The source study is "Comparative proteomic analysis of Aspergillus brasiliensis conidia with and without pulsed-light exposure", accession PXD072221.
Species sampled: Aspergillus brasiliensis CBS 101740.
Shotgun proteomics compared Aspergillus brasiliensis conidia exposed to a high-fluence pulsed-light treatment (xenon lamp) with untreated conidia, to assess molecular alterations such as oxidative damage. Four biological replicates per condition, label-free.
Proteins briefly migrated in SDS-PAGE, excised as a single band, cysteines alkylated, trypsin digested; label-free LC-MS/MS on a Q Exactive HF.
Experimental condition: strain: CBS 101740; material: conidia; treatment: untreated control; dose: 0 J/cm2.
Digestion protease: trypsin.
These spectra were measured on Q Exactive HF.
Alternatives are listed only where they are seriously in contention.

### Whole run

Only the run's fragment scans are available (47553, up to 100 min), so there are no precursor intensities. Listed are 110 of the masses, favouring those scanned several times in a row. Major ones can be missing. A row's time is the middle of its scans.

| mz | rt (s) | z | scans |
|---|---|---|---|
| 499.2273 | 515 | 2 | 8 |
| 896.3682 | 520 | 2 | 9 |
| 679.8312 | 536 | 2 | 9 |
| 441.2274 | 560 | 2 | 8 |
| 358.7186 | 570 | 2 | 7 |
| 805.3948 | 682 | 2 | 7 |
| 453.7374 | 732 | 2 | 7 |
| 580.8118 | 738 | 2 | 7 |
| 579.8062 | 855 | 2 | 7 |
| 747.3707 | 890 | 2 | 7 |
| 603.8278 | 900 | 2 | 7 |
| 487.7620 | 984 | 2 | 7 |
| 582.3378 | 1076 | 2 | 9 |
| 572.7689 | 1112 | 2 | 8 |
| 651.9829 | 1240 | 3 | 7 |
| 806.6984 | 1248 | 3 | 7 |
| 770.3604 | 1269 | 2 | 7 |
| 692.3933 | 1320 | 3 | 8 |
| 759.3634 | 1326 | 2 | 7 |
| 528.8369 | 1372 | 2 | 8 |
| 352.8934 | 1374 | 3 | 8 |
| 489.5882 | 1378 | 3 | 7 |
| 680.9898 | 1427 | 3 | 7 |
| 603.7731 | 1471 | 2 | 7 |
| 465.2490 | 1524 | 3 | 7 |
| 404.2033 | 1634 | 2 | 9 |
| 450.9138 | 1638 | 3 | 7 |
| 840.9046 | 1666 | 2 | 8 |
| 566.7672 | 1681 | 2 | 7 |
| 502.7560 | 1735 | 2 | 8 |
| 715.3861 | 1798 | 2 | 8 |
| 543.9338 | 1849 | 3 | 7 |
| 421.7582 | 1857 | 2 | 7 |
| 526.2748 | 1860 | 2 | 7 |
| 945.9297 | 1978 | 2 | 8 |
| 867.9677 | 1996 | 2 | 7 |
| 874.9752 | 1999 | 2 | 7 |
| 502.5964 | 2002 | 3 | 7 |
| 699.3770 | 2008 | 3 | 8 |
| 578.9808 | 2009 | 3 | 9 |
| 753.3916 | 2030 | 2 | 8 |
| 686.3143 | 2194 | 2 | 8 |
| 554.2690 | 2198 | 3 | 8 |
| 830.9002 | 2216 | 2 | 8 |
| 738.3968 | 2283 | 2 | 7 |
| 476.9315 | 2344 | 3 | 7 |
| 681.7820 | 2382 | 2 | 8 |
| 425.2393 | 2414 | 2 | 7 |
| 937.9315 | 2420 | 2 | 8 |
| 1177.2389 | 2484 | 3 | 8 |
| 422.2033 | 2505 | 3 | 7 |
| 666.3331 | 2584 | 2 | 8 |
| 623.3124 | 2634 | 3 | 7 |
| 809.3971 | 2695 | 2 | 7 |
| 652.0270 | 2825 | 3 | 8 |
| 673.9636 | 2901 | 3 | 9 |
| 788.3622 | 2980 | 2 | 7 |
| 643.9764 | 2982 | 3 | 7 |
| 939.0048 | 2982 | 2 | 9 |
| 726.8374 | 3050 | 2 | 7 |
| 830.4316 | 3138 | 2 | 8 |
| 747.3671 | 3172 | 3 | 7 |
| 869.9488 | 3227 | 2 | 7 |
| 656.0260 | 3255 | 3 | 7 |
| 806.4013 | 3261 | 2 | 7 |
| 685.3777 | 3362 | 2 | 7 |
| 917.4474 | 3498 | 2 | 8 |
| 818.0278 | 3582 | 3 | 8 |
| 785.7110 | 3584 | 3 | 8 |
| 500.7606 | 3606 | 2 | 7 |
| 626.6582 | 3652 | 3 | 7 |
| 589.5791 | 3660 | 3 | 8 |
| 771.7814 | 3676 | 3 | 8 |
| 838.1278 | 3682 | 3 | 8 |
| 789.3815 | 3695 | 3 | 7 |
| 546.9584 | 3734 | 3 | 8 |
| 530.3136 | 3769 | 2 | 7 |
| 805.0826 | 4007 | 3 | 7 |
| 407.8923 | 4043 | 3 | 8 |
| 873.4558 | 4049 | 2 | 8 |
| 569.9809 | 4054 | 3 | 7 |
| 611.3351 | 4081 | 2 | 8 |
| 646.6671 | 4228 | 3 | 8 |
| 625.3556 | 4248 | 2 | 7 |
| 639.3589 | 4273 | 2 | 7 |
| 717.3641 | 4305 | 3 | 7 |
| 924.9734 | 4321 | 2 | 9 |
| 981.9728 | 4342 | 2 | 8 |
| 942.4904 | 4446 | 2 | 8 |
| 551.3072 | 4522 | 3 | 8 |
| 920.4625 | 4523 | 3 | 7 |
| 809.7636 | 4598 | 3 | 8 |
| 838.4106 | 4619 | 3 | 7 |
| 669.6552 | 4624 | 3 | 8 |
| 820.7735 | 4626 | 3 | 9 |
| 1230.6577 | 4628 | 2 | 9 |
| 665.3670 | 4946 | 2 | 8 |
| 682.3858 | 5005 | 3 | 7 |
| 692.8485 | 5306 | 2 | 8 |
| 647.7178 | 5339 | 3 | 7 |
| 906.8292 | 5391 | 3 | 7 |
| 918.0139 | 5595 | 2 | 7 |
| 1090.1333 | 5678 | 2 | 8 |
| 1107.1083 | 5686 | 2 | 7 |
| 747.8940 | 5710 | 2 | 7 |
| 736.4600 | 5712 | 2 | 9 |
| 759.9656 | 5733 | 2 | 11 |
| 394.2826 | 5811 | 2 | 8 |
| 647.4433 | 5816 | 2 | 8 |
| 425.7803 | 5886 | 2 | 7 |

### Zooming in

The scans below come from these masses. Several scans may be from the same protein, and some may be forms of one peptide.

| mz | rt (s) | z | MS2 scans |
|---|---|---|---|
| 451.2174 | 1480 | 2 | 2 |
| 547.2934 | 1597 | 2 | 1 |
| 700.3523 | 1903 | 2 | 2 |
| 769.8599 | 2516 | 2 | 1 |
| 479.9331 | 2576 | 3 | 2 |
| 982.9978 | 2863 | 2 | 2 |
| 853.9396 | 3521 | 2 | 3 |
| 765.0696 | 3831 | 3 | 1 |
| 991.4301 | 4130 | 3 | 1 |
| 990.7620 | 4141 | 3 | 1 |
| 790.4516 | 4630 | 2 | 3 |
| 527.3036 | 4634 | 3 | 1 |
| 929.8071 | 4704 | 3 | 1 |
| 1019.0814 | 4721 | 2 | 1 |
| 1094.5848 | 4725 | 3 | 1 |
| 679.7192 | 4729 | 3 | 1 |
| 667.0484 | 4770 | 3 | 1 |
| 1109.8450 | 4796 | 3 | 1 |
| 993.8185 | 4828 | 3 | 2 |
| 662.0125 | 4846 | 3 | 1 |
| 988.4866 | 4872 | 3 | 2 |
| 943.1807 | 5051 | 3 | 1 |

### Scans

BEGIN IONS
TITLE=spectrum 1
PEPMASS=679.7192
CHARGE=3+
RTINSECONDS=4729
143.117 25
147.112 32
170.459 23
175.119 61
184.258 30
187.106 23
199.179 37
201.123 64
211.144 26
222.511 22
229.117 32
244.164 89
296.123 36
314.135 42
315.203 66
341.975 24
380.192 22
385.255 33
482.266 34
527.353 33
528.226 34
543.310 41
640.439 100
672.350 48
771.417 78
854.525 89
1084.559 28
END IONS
Likeliest peptide: DLTKVDVPTDVDVILVAPK [firm, 99%]
Protein: Ketol-acid reductoisomerase, mitochondrial (ASPBRDRAFT_45871, A0A1L9UCW8)
Labelled peaks: 640.439 y6, 854.525 y8, 244.164 y2, 771.417 b7, 315.203 y3, 201.123 a2, 672.350 b6, 314.135 PTD internal, 296.123 PTD-H2O internal, 528.226 PTDVD internal, 527.353 y5, 147.112 y1, 229.117 b2, 1084.559 b10

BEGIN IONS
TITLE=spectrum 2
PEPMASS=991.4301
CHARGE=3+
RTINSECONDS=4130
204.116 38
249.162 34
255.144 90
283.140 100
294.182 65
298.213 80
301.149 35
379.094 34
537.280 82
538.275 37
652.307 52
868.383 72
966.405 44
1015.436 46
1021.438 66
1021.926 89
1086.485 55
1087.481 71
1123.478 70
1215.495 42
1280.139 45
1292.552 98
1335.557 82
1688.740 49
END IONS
Likeliest peptide: GGSVSSSYWQNEDETKEAFTDDGWFK via the M+2 peak [good, 90%]
Protein: AMP-dependent synthetase/ligase domain-containing protein (ASPBRDRAFT_43208, A0A1L9UJP5)
Labelled peaks: 283.140 b4-H2O, 1021.926 y17-NH3²⁺, 1335.557 y22²⁺, 537.280 y4, 868.383 y7, 1087.481 y9+i, 1123.478 y18²⁺, 1021.438 b10-H2O, 294.182 y2, 1086.485 y9, 652.307 y5, 1688.740 y14, 1015.436 y8, 966.405 y16²⁺, 301.149 b4

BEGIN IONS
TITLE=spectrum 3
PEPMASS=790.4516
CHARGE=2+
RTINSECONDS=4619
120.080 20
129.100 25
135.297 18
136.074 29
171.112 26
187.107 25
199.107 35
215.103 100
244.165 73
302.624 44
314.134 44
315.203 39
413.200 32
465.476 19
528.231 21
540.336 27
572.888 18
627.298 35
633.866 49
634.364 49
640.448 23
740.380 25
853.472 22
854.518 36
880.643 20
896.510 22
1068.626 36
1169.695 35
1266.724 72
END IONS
Compared with scan 1, the neutral mass is about 457.25 Da lighter. Recurring here: scan 1's y2, y3 and y6. Shifted by that mass: that scan's b6 to 215.103 (b2 here), b10 to 627.298 (b6 here).
Likeliest peptide: VDVPTDVDVILVAPK [firm, 99%]
Protein: Ketol-acid reductoisomerase, mitochondrial (ASPBRDRAFT_45871, A0A1L9UCW8)
Labelled peaks: 215.103 b2, 244.165 y2, 1266.724 y12, 634.364 y12²⁺+i, 633.866 y12²⁺, 314.134 PTD internal, 315.203 y3, 1068.626 y10, 627.298 b6, 199.107 PT internal, 413.200 DVPT internal, 171.112 VA internal, 129.100 y1-H2O, 187.107 a2, 640.448 y6, 528.231 PTDVD internal

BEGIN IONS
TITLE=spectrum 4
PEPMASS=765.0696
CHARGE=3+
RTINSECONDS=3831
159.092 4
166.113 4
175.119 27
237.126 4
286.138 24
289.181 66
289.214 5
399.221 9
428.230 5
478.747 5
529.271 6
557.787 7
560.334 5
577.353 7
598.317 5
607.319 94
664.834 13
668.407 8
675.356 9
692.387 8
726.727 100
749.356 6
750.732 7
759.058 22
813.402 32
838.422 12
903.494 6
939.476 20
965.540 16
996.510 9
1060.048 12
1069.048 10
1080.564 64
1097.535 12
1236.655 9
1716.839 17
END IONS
Likeliest peptide: DGLILRPAEDVGTTYDVFRR [firm, 99%]
Protein: AMP-dependent synthetase/ligase domain-containing protein (ASPBRDRAFT_43208, A0A1L9UJP5)
Labelled peaks: 726.727 y19³⁺, 607.319 y10²⁺, 289.181 y4²⁺, 1080.564 b10, 813.402 y14²⁺, 175.119 y1, 286.138 b3, 759.058 parent-H2O³⁺, 939.476 y7-NH3, 1716.839 b16, 965.540 b9, 664.834 y11²⁺, 838.422 y6-NH3, 1060.048 b19²⁺, 1097.535 y9-NH3, 675.356 y5-NH3, 1236.655 b12, 399.221 b4, 668.407 b6, 692.387 y5, 577.353 y4, 557.787 y9²⁺, 529.271 y8²⁺, 478.747 y7²⁺, 598.317 y10-H2O²⁺, 428.230 y6²⁺, 560.334 y4-NH3, 166.113 y2²⁺

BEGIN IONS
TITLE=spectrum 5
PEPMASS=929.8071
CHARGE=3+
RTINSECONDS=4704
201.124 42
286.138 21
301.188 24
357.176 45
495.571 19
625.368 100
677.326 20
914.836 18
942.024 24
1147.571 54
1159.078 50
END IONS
Likeliest peptide: AGLDLSGPSIEEIKNNPYFDPNLGPK via the M+2 peak [speculative, 25%]; or AGLDLSGPSIEEIKNN(+0.98)PYFDPNLGPK via the M+1 peak [speculative, 20%]; or AGLDLSGPSIEEIKN(+0.98)NPYFDPNLGPK via the M+1 peak [speculative, 15%]
Deamidation and a 13C precursor both add about 1 Da.
Protein: Uncharacterized protein (ASPBRDRAFT_174250, A0A1L9UPE2), if the peptide is right
Labelled peaks under the best match: 625.368 y6, 1147.571 y10, 357.176 b4, 201.124 LS internal, 301.188 y3, 286.138 GLD internal

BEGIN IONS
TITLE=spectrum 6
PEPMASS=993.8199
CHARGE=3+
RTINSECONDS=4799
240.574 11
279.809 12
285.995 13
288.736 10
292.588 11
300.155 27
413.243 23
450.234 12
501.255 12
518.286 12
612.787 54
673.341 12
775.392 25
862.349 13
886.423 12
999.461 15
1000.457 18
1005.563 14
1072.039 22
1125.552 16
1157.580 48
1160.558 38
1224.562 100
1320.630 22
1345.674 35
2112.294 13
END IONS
Likeliest peptide: GIEIINGVVLSDEEWTPQNGYM(+15.99)TAAQK [tentative, 60%]
Protein: AMP-dependent synthetase/ligase domain-containing protein (ASPBRDRAFT_43208, A0A1L9UJP5), if the peptide is right
Labelled peaks: 1224.562 y11, 612.787 y11²⁺, 300.155 b3, 413.243 b4, 1000.457 y9+i, 999.461 y9, 518.286 y5

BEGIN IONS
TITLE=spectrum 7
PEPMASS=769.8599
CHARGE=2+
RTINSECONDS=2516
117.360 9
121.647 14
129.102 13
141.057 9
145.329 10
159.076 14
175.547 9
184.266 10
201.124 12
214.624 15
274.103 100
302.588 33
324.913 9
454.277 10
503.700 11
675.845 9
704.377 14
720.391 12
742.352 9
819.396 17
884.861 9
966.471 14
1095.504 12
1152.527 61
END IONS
Likeliest peptide: TGDIGEFDSYGHLK [firm, 99%]
Protein: AMP-dependent synthetase/ligase domain-containing protein (ASPBRDRAFT_43208, A0A1L9UJP5)
Labelled peaks: 274.103 b3, 1152.527 y10, 819.396 y7, 159.076 b2, 704.377 y6, 966.471 y8, 129.102 y1-H2O, 1095.504 y9, 454.277 y4

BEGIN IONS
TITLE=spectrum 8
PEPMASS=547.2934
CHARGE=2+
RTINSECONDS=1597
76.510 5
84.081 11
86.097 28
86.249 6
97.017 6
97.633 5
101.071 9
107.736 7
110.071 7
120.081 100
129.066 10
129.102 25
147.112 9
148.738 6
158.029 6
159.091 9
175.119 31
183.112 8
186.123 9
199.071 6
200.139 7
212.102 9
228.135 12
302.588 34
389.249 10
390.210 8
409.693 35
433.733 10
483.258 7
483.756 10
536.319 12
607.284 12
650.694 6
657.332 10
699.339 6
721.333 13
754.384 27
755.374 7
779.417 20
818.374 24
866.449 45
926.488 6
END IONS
Likeliest peptide: GAVSGWFGGKK [firm, 99%]
Protein: Calcofluor white hypersensitive protein (ASPBRDRAFT_43371, A0A1L9UJY3)
Labelled peaks: 120.081 F immonium, 866.449 y8, 129.102 y1-H2O, 779.417 y7, 228.135 b3, 536.319 y5, 84.081 K-NH3 immonium, 129.066 b2, 433.733 y8²⁺, 389.249 y4, 186.123 GK internal, 147.112 y1, 101.071 a2, 159.091 W immonium, 390.210 y7²⁺, 483.258 y9²⁺, 200.139 a3

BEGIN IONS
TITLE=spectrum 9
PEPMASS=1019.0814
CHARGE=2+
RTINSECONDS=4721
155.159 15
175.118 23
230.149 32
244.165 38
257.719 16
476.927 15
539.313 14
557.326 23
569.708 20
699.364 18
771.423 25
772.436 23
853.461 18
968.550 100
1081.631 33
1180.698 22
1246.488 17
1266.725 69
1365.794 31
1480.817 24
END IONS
Likeliest peptide: DLTKVDVPTDVDVILVAPK [good, 90%]
Protein: Ketol-acid reductoisomerase, mitochondrial (ASPBRDRAFT_45871, A0A1L9UCW8)
Labelled peaks: 1266.725 y12, 244.165 y2, 230.149 TK internal, 1365.794 y13, 771.423 b7, 1480.817 y14, 557.326 b5, 699.364 b13²⁺, 853.461 b16-NH3²⁺, 539.313 b5-H2O

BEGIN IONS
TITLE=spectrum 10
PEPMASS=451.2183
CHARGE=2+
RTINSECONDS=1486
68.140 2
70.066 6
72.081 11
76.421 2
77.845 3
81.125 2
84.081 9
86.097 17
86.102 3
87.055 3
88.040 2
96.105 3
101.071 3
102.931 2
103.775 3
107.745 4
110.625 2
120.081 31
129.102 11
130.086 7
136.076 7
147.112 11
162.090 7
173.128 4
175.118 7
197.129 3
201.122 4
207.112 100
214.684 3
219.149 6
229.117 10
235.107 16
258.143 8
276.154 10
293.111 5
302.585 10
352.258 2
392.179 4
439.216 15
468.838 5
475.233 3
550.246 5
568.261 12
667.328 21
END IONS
Likeliest peptide: SFVEYEK [firm, 99%]
Protein: AMP-dependent synthetase/ligase domain-containing protein (ASPBRDRAFT_43208, A0A1L9UJP5)
Labelled peaks: 207.112 a2, 120.081 F immonium, 667.328 y5, 235.107 b2, 439.216 y3, 568.261 y4, 129.102 y1-H2O, 147.112 y1, 72.081 V immonium, 276.154 y2, 229.117 VE internal, 84.081 K-NH3 immonium, 258.143 y2-H2O, 136.076 Y immonium, 130.086 y1-NH3, 293.111 EY internal, 550.246 y4-H2O, 201.122 VE-CO internal, 392.179 VEY internal

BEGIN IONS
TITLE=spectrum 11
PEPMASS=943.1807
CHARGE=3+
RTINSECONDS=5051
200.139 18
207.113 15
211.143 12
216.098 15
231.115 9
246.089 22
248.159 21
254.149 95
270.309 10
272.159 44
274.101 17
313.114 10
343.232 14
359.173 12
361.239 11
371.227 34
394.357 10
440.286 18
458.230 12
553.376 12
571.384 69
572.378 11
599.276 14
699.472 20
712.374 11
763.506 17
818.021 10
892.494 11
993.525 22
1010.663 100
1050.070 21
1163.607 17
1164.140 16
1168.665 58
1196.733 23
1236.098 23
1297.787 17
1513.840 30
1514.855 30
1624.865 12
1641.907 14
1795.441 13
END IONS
Likeliest peptide: GTIVMNLLSDAAQSETWPTLKPLITK [firm, 99%]
Protein: Ketol-acid reductoisomerase, mitochondrial (ASPBRDRAFT_45871, A0A1L9UCW8)
Labelled peaks: 1010.663 y9, 254.149 b3-H2O, 571.384 y5, 272.159 b3, 371.227 b4, 1514.855 y13+i, 1513.840 y13, 1196.733 y10, 993.525 y18²⁺, 246.089 MN internal, 248.159 y2, 1050.070 y19²⁺, 699.472 y6, 440.286 PTLK internal, 1297.787 y11, 274.101 SDA internal, 216.098 QS internal, 599.276 b6-NH3, 1641.907 y14, 343.232 y3-H2O, 359.173 MNL internal, 1624.865 y14-NH3, 553.376 y5-H2O, 211.143 PL internal, 892.494 y16²⁺, 361.239 y3, 712.374 b7-NH3, 231.115 VM internal

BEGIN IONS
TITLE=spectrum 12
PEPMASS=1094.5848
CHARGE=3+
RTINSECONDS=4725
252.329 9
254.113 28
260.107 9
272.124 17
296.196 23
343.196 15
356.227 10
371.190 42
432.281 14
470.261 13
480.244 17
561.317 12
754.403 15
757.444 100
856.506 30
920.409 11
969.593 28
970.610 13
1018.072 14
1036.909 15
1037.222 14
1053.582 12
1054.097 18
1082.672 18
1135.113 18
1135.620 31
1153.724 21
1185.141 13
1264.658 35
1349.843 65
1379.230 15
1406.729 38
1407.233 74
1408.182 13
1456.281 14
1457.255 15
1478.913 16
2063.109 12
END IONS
Likeliest peptide: SSPVVGNIC(+57.02)VYAAQDQDKPVAIIVPVEATLK [firm, 99%]
Protein: AMP-dependent synthetase/ligase domain-containing protein (ASPBRDRAFT_43208, A0A1L9UJP5)
Labelled peaks: 757.444 y7, 1407.233 y26²⁺+i, 1349.843 y13, 371.190 b4, 1406.729 y26²⁺, 1264.658 y23²⁺, 1135.620 y21²⁺+i, 856.506 y8, 254.113 b3-H2O, 969.593 y9, 296.196 PVV internal, 1153.724 y11, 1135.113 y21²⁺, 1082.672 y10, 272.124 b3, 343.196 a4, 754.403 b8, 1018.072 y19²⁺, 1456.281 y27²⁺, 432.281 y4, 470.261 b5, 1053.582 y20²⁺, 561.317 y5, 260.107 C(+57.02)V internal

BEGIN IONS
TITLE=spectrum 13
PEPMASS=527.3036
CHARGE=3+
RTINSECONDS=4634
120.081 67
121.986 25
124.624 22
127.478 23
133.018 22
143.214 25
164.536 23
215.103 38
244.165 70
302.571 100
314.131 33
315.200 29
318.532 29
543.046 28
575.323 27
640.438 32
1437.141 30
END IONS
The same neutral mass as scan 3, in a different charge state and at about the same time. Shared peaks include scan 3's b2, y2, y3 and y6.
Likeliest peptide: VDVPTDVDVILVAPK [good, 90%]
Protein: Ketol-acid reductoisomerase, mitochondrial (ASPBRDRAFT_45871, A0A1L9UCW8)
Labelled peaks: 244.165 y2, 215.103 b2, 640.438 y6, 315.200 y3

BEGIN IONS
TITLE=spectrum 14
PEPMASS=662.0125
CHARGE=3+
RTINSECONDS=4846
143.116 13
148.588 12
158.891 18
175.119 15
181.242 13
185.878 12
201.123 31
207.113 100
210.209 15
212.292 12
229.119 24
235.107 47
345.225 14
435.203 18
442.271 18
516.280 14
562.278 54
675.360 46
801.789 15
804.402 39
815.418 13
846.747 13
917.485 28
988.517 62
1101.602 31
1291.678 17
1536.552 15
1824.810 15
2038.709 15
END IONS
Likeliest peptide: SFVEYEKLALELGC(+57.02)GLR [firm, 99%]
Protein: AMP-dependent synthetase/ligase domain-containing protein (ASPBRDRAFT_43208, A0A1L9UJP5)
Labelled peaks: 207.113 a2, 988.517 y9, 562.278 y5, 235.107 b2, 675.360 y6, 804.402 y7, 201.123 VE-CO internal, 1101.602 y10, 917.485 y8, 229.119 VE internal, 175.119 y1, 345.225 y3

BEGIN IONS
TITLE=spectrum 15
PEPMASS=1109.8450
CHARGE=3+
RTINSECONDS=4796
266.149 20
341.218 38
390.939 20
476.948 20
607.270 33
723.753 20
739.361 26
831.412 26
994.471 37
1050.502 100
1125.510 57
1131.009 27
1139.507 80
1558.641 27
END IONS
Likeliest peptide: LGEENPVDPVPPAPEDLC(+57.02)C(+57.02)IMYTSGSTGPPK [tentative, 60%]
Protein: AMP-dependent synthetase/ligase domain-containing protein (ASPBRDRAFT_43208, A0A1L9UJP5), if the peptide is right
Labelled peaks: 1050.502 b10, 1139.507 y21²⁺, 1125.510 y11, 341.218 y3, 994.471 y10, 607.270 PPAPED internal, 1131.009 y21-NH3²⁺, 1558.641 y14, 831.412 y9, 739.361 b7, 266.149 PPA internal

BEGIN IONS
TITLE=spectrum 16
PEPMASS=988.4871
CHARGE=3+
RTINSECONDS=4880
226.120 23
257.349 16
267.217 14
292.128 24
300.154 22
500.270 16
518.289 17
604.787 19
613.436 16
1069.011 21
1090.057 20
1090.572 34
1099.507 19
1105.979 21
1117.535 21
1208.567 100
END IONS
Likeliest peptide: GIEIINGVVLSDEEWTPQNGYMTAAQK [tentative, 60%]
Protein: AMP-dependent synthetase/ligase domain-containing protein (ASPBRDRAFT_43208, A0A1L9UJP5), if the peptide is right
Labelled peaks: 1208.567 y11, 300.154 b3, 604.787 y11²⁺, 518.289 y5

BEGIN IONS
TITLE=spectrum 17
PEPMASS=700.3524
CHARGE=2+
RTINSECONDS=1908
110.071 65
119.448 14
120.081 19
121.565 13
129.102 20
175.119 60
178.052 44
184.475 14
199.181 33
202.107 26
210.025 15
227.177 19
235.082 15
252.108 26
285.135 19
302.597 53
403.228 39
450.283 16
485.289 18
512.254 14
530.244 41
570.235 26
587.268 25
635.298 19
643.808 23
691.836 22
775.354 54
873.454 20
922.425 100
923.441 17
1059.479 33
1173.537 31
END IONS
Likeliest peptide: ILNHFQEDIDR [firm, 99%]
Protein: AMP-dependent synthetase/ligase domain-containing protein (ASPBRDRAFT_43208, A0A1L9UJP5)
Labelled peaks: 922.425 y7, 110.071 H immonium, 175.119 y1, 775.354 y6, 530.244 y8²⁺, 403.228 y3, 199.181 a2, 1059.479 y8, 1173.537 y9, 252.108 NH internal, 587.268 y9²⁺, 643.808 y10²⁺, 691.836 parent-NH3²⁺, 285.135 HF internal, 120.081 F immonium, 635.298 y10-NH3²⁺, 227.177 b2

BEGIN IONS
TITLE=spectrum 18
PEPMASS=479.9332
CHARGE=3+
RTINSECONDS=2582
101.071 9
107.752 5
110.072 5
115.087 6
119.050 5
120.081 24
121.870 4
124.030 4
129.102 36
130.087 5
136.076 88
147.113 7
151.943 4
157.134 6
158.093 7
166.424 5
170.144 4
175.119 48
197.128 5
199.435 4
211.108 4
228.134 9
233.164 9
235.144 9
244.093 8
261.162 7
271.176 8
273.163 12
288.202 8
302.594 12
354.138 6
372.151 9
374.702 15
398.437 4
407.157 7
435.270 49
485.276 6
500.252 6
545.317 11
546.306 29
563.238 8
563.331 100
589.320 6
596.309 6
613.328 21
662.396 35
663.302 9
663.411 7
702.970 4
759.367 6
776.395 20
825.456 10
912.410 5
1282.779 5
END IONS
Likeliest peptide: LKQDGAYVQFLR [good, 95%]
Protein: Uncharacterized protein (ASPBRDRAFT_186543, A0A1L9U6M8)
Labelled peaks: 563.331 y4, 136.076 Y immonium, 435.270 y3, 175.119 y1, 662.396 y5, 546.306 y4-NH3, 120.081 F immonium, 613.328 b6, 776.395 b7, 545.317 y4-H2O, 825.456 y6, 372.151 QDGA internal, 228.134 VQ internal, 101.071 Q immonium, 233.164 FL-CO internal, 244.093 QD internal, 271.176 y2-NH3, 288.202 y2, 158.093 y1-NH3, 407.157 DGAY internal, 261.162 FL internal, 485.276 b4, 596.309 b6-NH3, 759.367 b7-NH3

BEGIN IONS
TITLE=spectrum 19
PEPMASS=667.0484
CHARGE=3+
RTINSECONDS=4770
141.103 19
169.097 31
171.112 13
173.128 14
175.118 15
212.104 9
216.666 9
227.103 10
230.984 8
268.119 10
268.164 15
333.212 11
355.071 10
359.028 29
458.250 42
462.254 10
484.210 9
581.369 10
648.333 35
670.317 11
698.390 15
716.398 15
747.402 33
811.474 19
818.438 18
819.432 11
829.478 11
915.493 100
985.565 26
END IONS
Likeliest peptide: EFKPTILVGVPAVWESVK [firm, 99%]
Protein: AMP-dependent synthetase/ligase domain-containing protein (ASPBRDRAFT_43208, A0A1L9UJP5)
Labelled peaks: 915.493 y8, 458.250 y8²⁺, 648.333 y5, 747.402 y6, 169.097 PA internal, 985.565 b9, 141.103 PA-CO internal, 811.474 b7-H2O, 818.438 y7, 698.390 b6-H2O, 268.164 VPA internal, 716.398 b6, 171.112 AV internal, 829.478 b7, 670.317 PAVWES internal, 333.212 y3, 462.254 y4

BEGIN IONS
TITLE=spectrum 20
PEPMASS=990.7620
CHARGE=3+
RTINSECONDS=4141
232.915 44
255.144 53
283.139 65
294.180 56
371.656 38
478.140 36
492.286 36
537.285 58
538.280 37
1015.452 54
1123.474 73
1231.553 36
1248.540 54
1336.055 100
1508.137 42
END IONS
Likeliest peptide: GGSVSSSYWQNEDETKEAFTDDGWFK [tentative, 60%]
Protein: AMP-dependent synthetase/ligase domain-containing protein (ASPBRDRAFT_43208, A0A1L9UJP5), if the peptide is right
Labelled peaks: 1123.474 y18²⁺, 283.139 b4-H2O, 537.285 y4, 294.180 y2, 1015.452 y8, 1248.540 y20²⁺

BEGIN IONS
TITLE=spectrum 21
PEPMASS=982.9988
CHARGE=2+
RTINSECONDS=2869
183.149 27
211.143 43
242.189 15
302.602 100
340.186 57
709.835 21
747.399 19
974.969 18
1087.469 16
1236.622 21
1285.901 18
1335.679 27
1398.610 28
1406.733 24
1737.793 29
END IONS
Likeliest peptide: GIN(+0.98)SSVAVFQDVTGNAKEK [tentative, 55%]
Protein: Ketol-acid reductoisomerase, mitochondrial (ASPBRDRAFT_45871, A0A1L9UCW8), if the peptide is right
Labelled peaks: 1335.679 y12, 1406.733 y13, 1236.622 y11, 747.399 y7

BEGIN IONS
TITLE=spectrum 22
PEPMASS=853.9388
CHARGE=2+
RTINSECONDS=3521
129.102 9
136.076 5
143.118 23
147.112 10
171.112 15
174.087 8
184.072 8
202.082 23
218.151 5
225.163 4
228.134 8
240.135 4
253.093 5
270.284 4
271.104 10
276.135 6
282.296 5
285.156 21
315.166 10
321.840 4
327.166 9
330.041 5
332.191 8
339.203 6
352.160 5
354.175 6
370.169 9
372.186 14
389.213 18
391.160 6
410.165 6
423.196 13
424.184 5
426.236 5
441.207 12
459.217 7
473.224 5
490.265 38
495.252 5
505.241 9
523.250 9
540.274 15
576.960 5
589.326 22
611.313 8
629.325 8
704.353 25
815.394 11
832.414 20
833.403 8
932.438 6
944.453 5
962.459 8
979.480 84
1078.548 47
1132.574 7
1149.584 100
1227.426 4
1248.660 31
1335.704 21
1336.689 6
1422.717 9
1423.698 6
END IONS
Likeliest peptide: GINSSVAVFQDVTGNAK [firm, 99%]
Protein: Ketol-acid reductoisomerase, mitochondrial (ASPBRDRAFT_45871, A0A1L9UCW8)
Labelled peaks: 1149.584 y11, 979.480 y9, 1078.548 y10, 490.265 y5, 1248.660 y12, 704.353 y7, 202.082 NS internal, 143.118 a2, 589.326 y6, 285.156 b3, 832.414 y8, 389.213 y4, 171.112 b2, 540.274 b6-H2O, 372.186 b4, 441.207 b5-H2O, 815.394 y8-NH3, 315.166 y3-NH3, 147.112 y1, 1422.717 y14, 129.102 y1-H2O, 611.313 b7-H2O, 332.191 y3, 228.134 IN internal, 962.459 y9-NH3, 184.072 NS-H2O internal, 174.087 NS-CO internal, 629.325 b7, 459.217 b5, 354.175 b4-H2O, 391.160 FQD internal, 276.135 FQ internal, 218.151 y2

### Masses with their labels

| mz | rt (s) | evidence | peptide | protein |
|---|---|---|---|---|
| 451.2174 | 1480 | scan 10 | SFVEYEK | AMP-dependent synthetase/ligase domain-containing protein (A0A1L9UJP5) |
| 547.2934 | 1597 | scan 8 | GAVSGWFGGKK | Calcofluor white hypersensitive protein (A0A1L9UJY3) |
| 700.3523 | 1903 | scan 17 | ILNHFQEDIDR | AMP-dependent synthetase/ligase domain-containing protein (A0A1L9UJP5) |
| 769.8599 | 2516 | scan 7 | TGDIGEFDSYGHLK | AMP-dependent synthetase/ligase domain-containing protein (A0A1L9UJP5) |
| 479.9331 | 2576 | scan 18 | LKQDGAYVQFLR | Uncharacterized protein (A0A1L9U6M8) |
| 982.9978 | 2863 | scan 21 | GIN(+0.98)SSVAVFQDVTGNAKEK (uncertain) | Ketol-acid reductoisomerase, mitochondrial (A0A1L9UCW8), if the peptide is right |
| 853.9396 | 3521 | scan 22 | GINSSVAVFQDVTGNAK | Ketol-acid reductoisomerase, mitochondrial (A0A1L9UCW8) |
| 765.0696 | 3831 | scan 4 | DGLILRPAEDVGTTYDVFRR | AMP-dependent synthetase/ligase domain-containing protein (A0A1L9UJP5) |
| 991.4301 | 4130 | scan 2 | GGSVSSSYWQNEDETKEAFTDDGWFK via the M+2 peak | AMP-dependent synthetase/ligase domain-containing protein (A0A1L9UJP5) |
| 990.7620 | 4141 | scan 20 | GGSVSSSYWQNEDETKEAFTDDGWFK (uncertain) | AMP-dependent synthetase/ligase domain-containing protein (A0A1L9UJP5), if the peptide is right |
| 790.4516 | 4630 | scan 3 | VDVPTDVDVILVAPK | Ketol-acid reductoisomerase, mitochondrial (A0A1L9UCW8) |
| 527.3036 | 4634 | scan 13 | VDVPTDVDVILVAPK | Ketol-acid reductoisomerase, mitochondrial (A0A1L9UCW8) |
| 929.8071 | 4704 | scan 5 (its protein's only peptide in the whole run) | AGLDLSGPSIEEIKNNPYFDPNLGPK via the M+2 peak (only a guess) | Uncharacterized protein (A0A1L9UPE2), if the peptide is right (rests on one peptide) |
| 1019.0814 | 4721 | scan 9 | DLTKVDVPTDVDVILVAPK | Ketol-acid reductoisomerase, mitochondrial (A0A1L9UCW8) |
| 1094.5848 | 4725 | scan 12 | SSPVVGNIC(+57.02)VYAAQDQDKPVAIIVPVEATLK | AMP-dependent synthetase/ligase domain-containing protein (A0A1L9UJP5) |
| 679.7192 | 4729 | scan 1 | DLTKVDVPTDVDVILVAPK | Ketol-acid reductoisomerase, mitochondrial (A0A1L9UCW8) |
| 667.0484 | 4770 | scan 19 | EFKPTILVGVPAVWESVK | AMP-dependent synthetase/ligase domain-containing protein (A0A1L9UJP5) |
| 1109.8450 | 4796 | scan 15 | LGEENPVDPVPPAPEDLC(+57.02)C(+57.02)IMYTSGSTGPPK (uncertain) | AMP-dependent synthetase/ligase domain-containing protein (A0A1L9UJP5), if the peptide is right |
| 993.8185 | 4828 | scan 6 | GIEIINGVVLSDEEWTPQNGYM(+15.99)TAAQK (uncertain) | AMP-dependent synthetase/ligase domain-containing protein (A0A1L9UJP5), if the peptide is right |
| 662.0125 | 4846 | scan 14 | SFVEYEKLALELGC(+57.02)GLR | AMP-dependent synthetase/ligase domain-containing protein (A0A1L9UJP5) |
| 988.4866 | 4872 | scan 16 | GIEIINGVVLSDEEWTPQNGYMTAAQK (uncertain) | AMP-dependent synthetase/ligase domain-containing protein (A0A1L9UJP5), if the peptide is right |
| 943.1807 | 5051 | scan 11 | GTIVMNLLSDAAQSETWPTLKPLITK | Ketol-acid reductoisomerase, mitochondrial (A0A1L9UCW8) |

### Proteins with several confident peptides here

- Scans 1, 3, 9, 11, 13 and 22: 4 peptides of Ketol-acid reductoisomerase, mitochondrial (ASPBRDRAFT_45871, A0A1L9UCW8). These scans cover residues 143-168, 184-202 and 217-233 of its 401 residues. Scan 21 may belong here too.
- Scans 2, 4, 7, 10, 12, 14, 17 and 19: 8 peptides of AMP-dependent synthetase/ligase domain-containing protein (ASPBRDRAFT_43208, A0A1L9UJP5). These scans cover residues 47-66, 119-135, 357-374, 518-557, 585-615 and 688-698 of its 703 residues. Scans 6, 15, 16 and 20 may belong here too.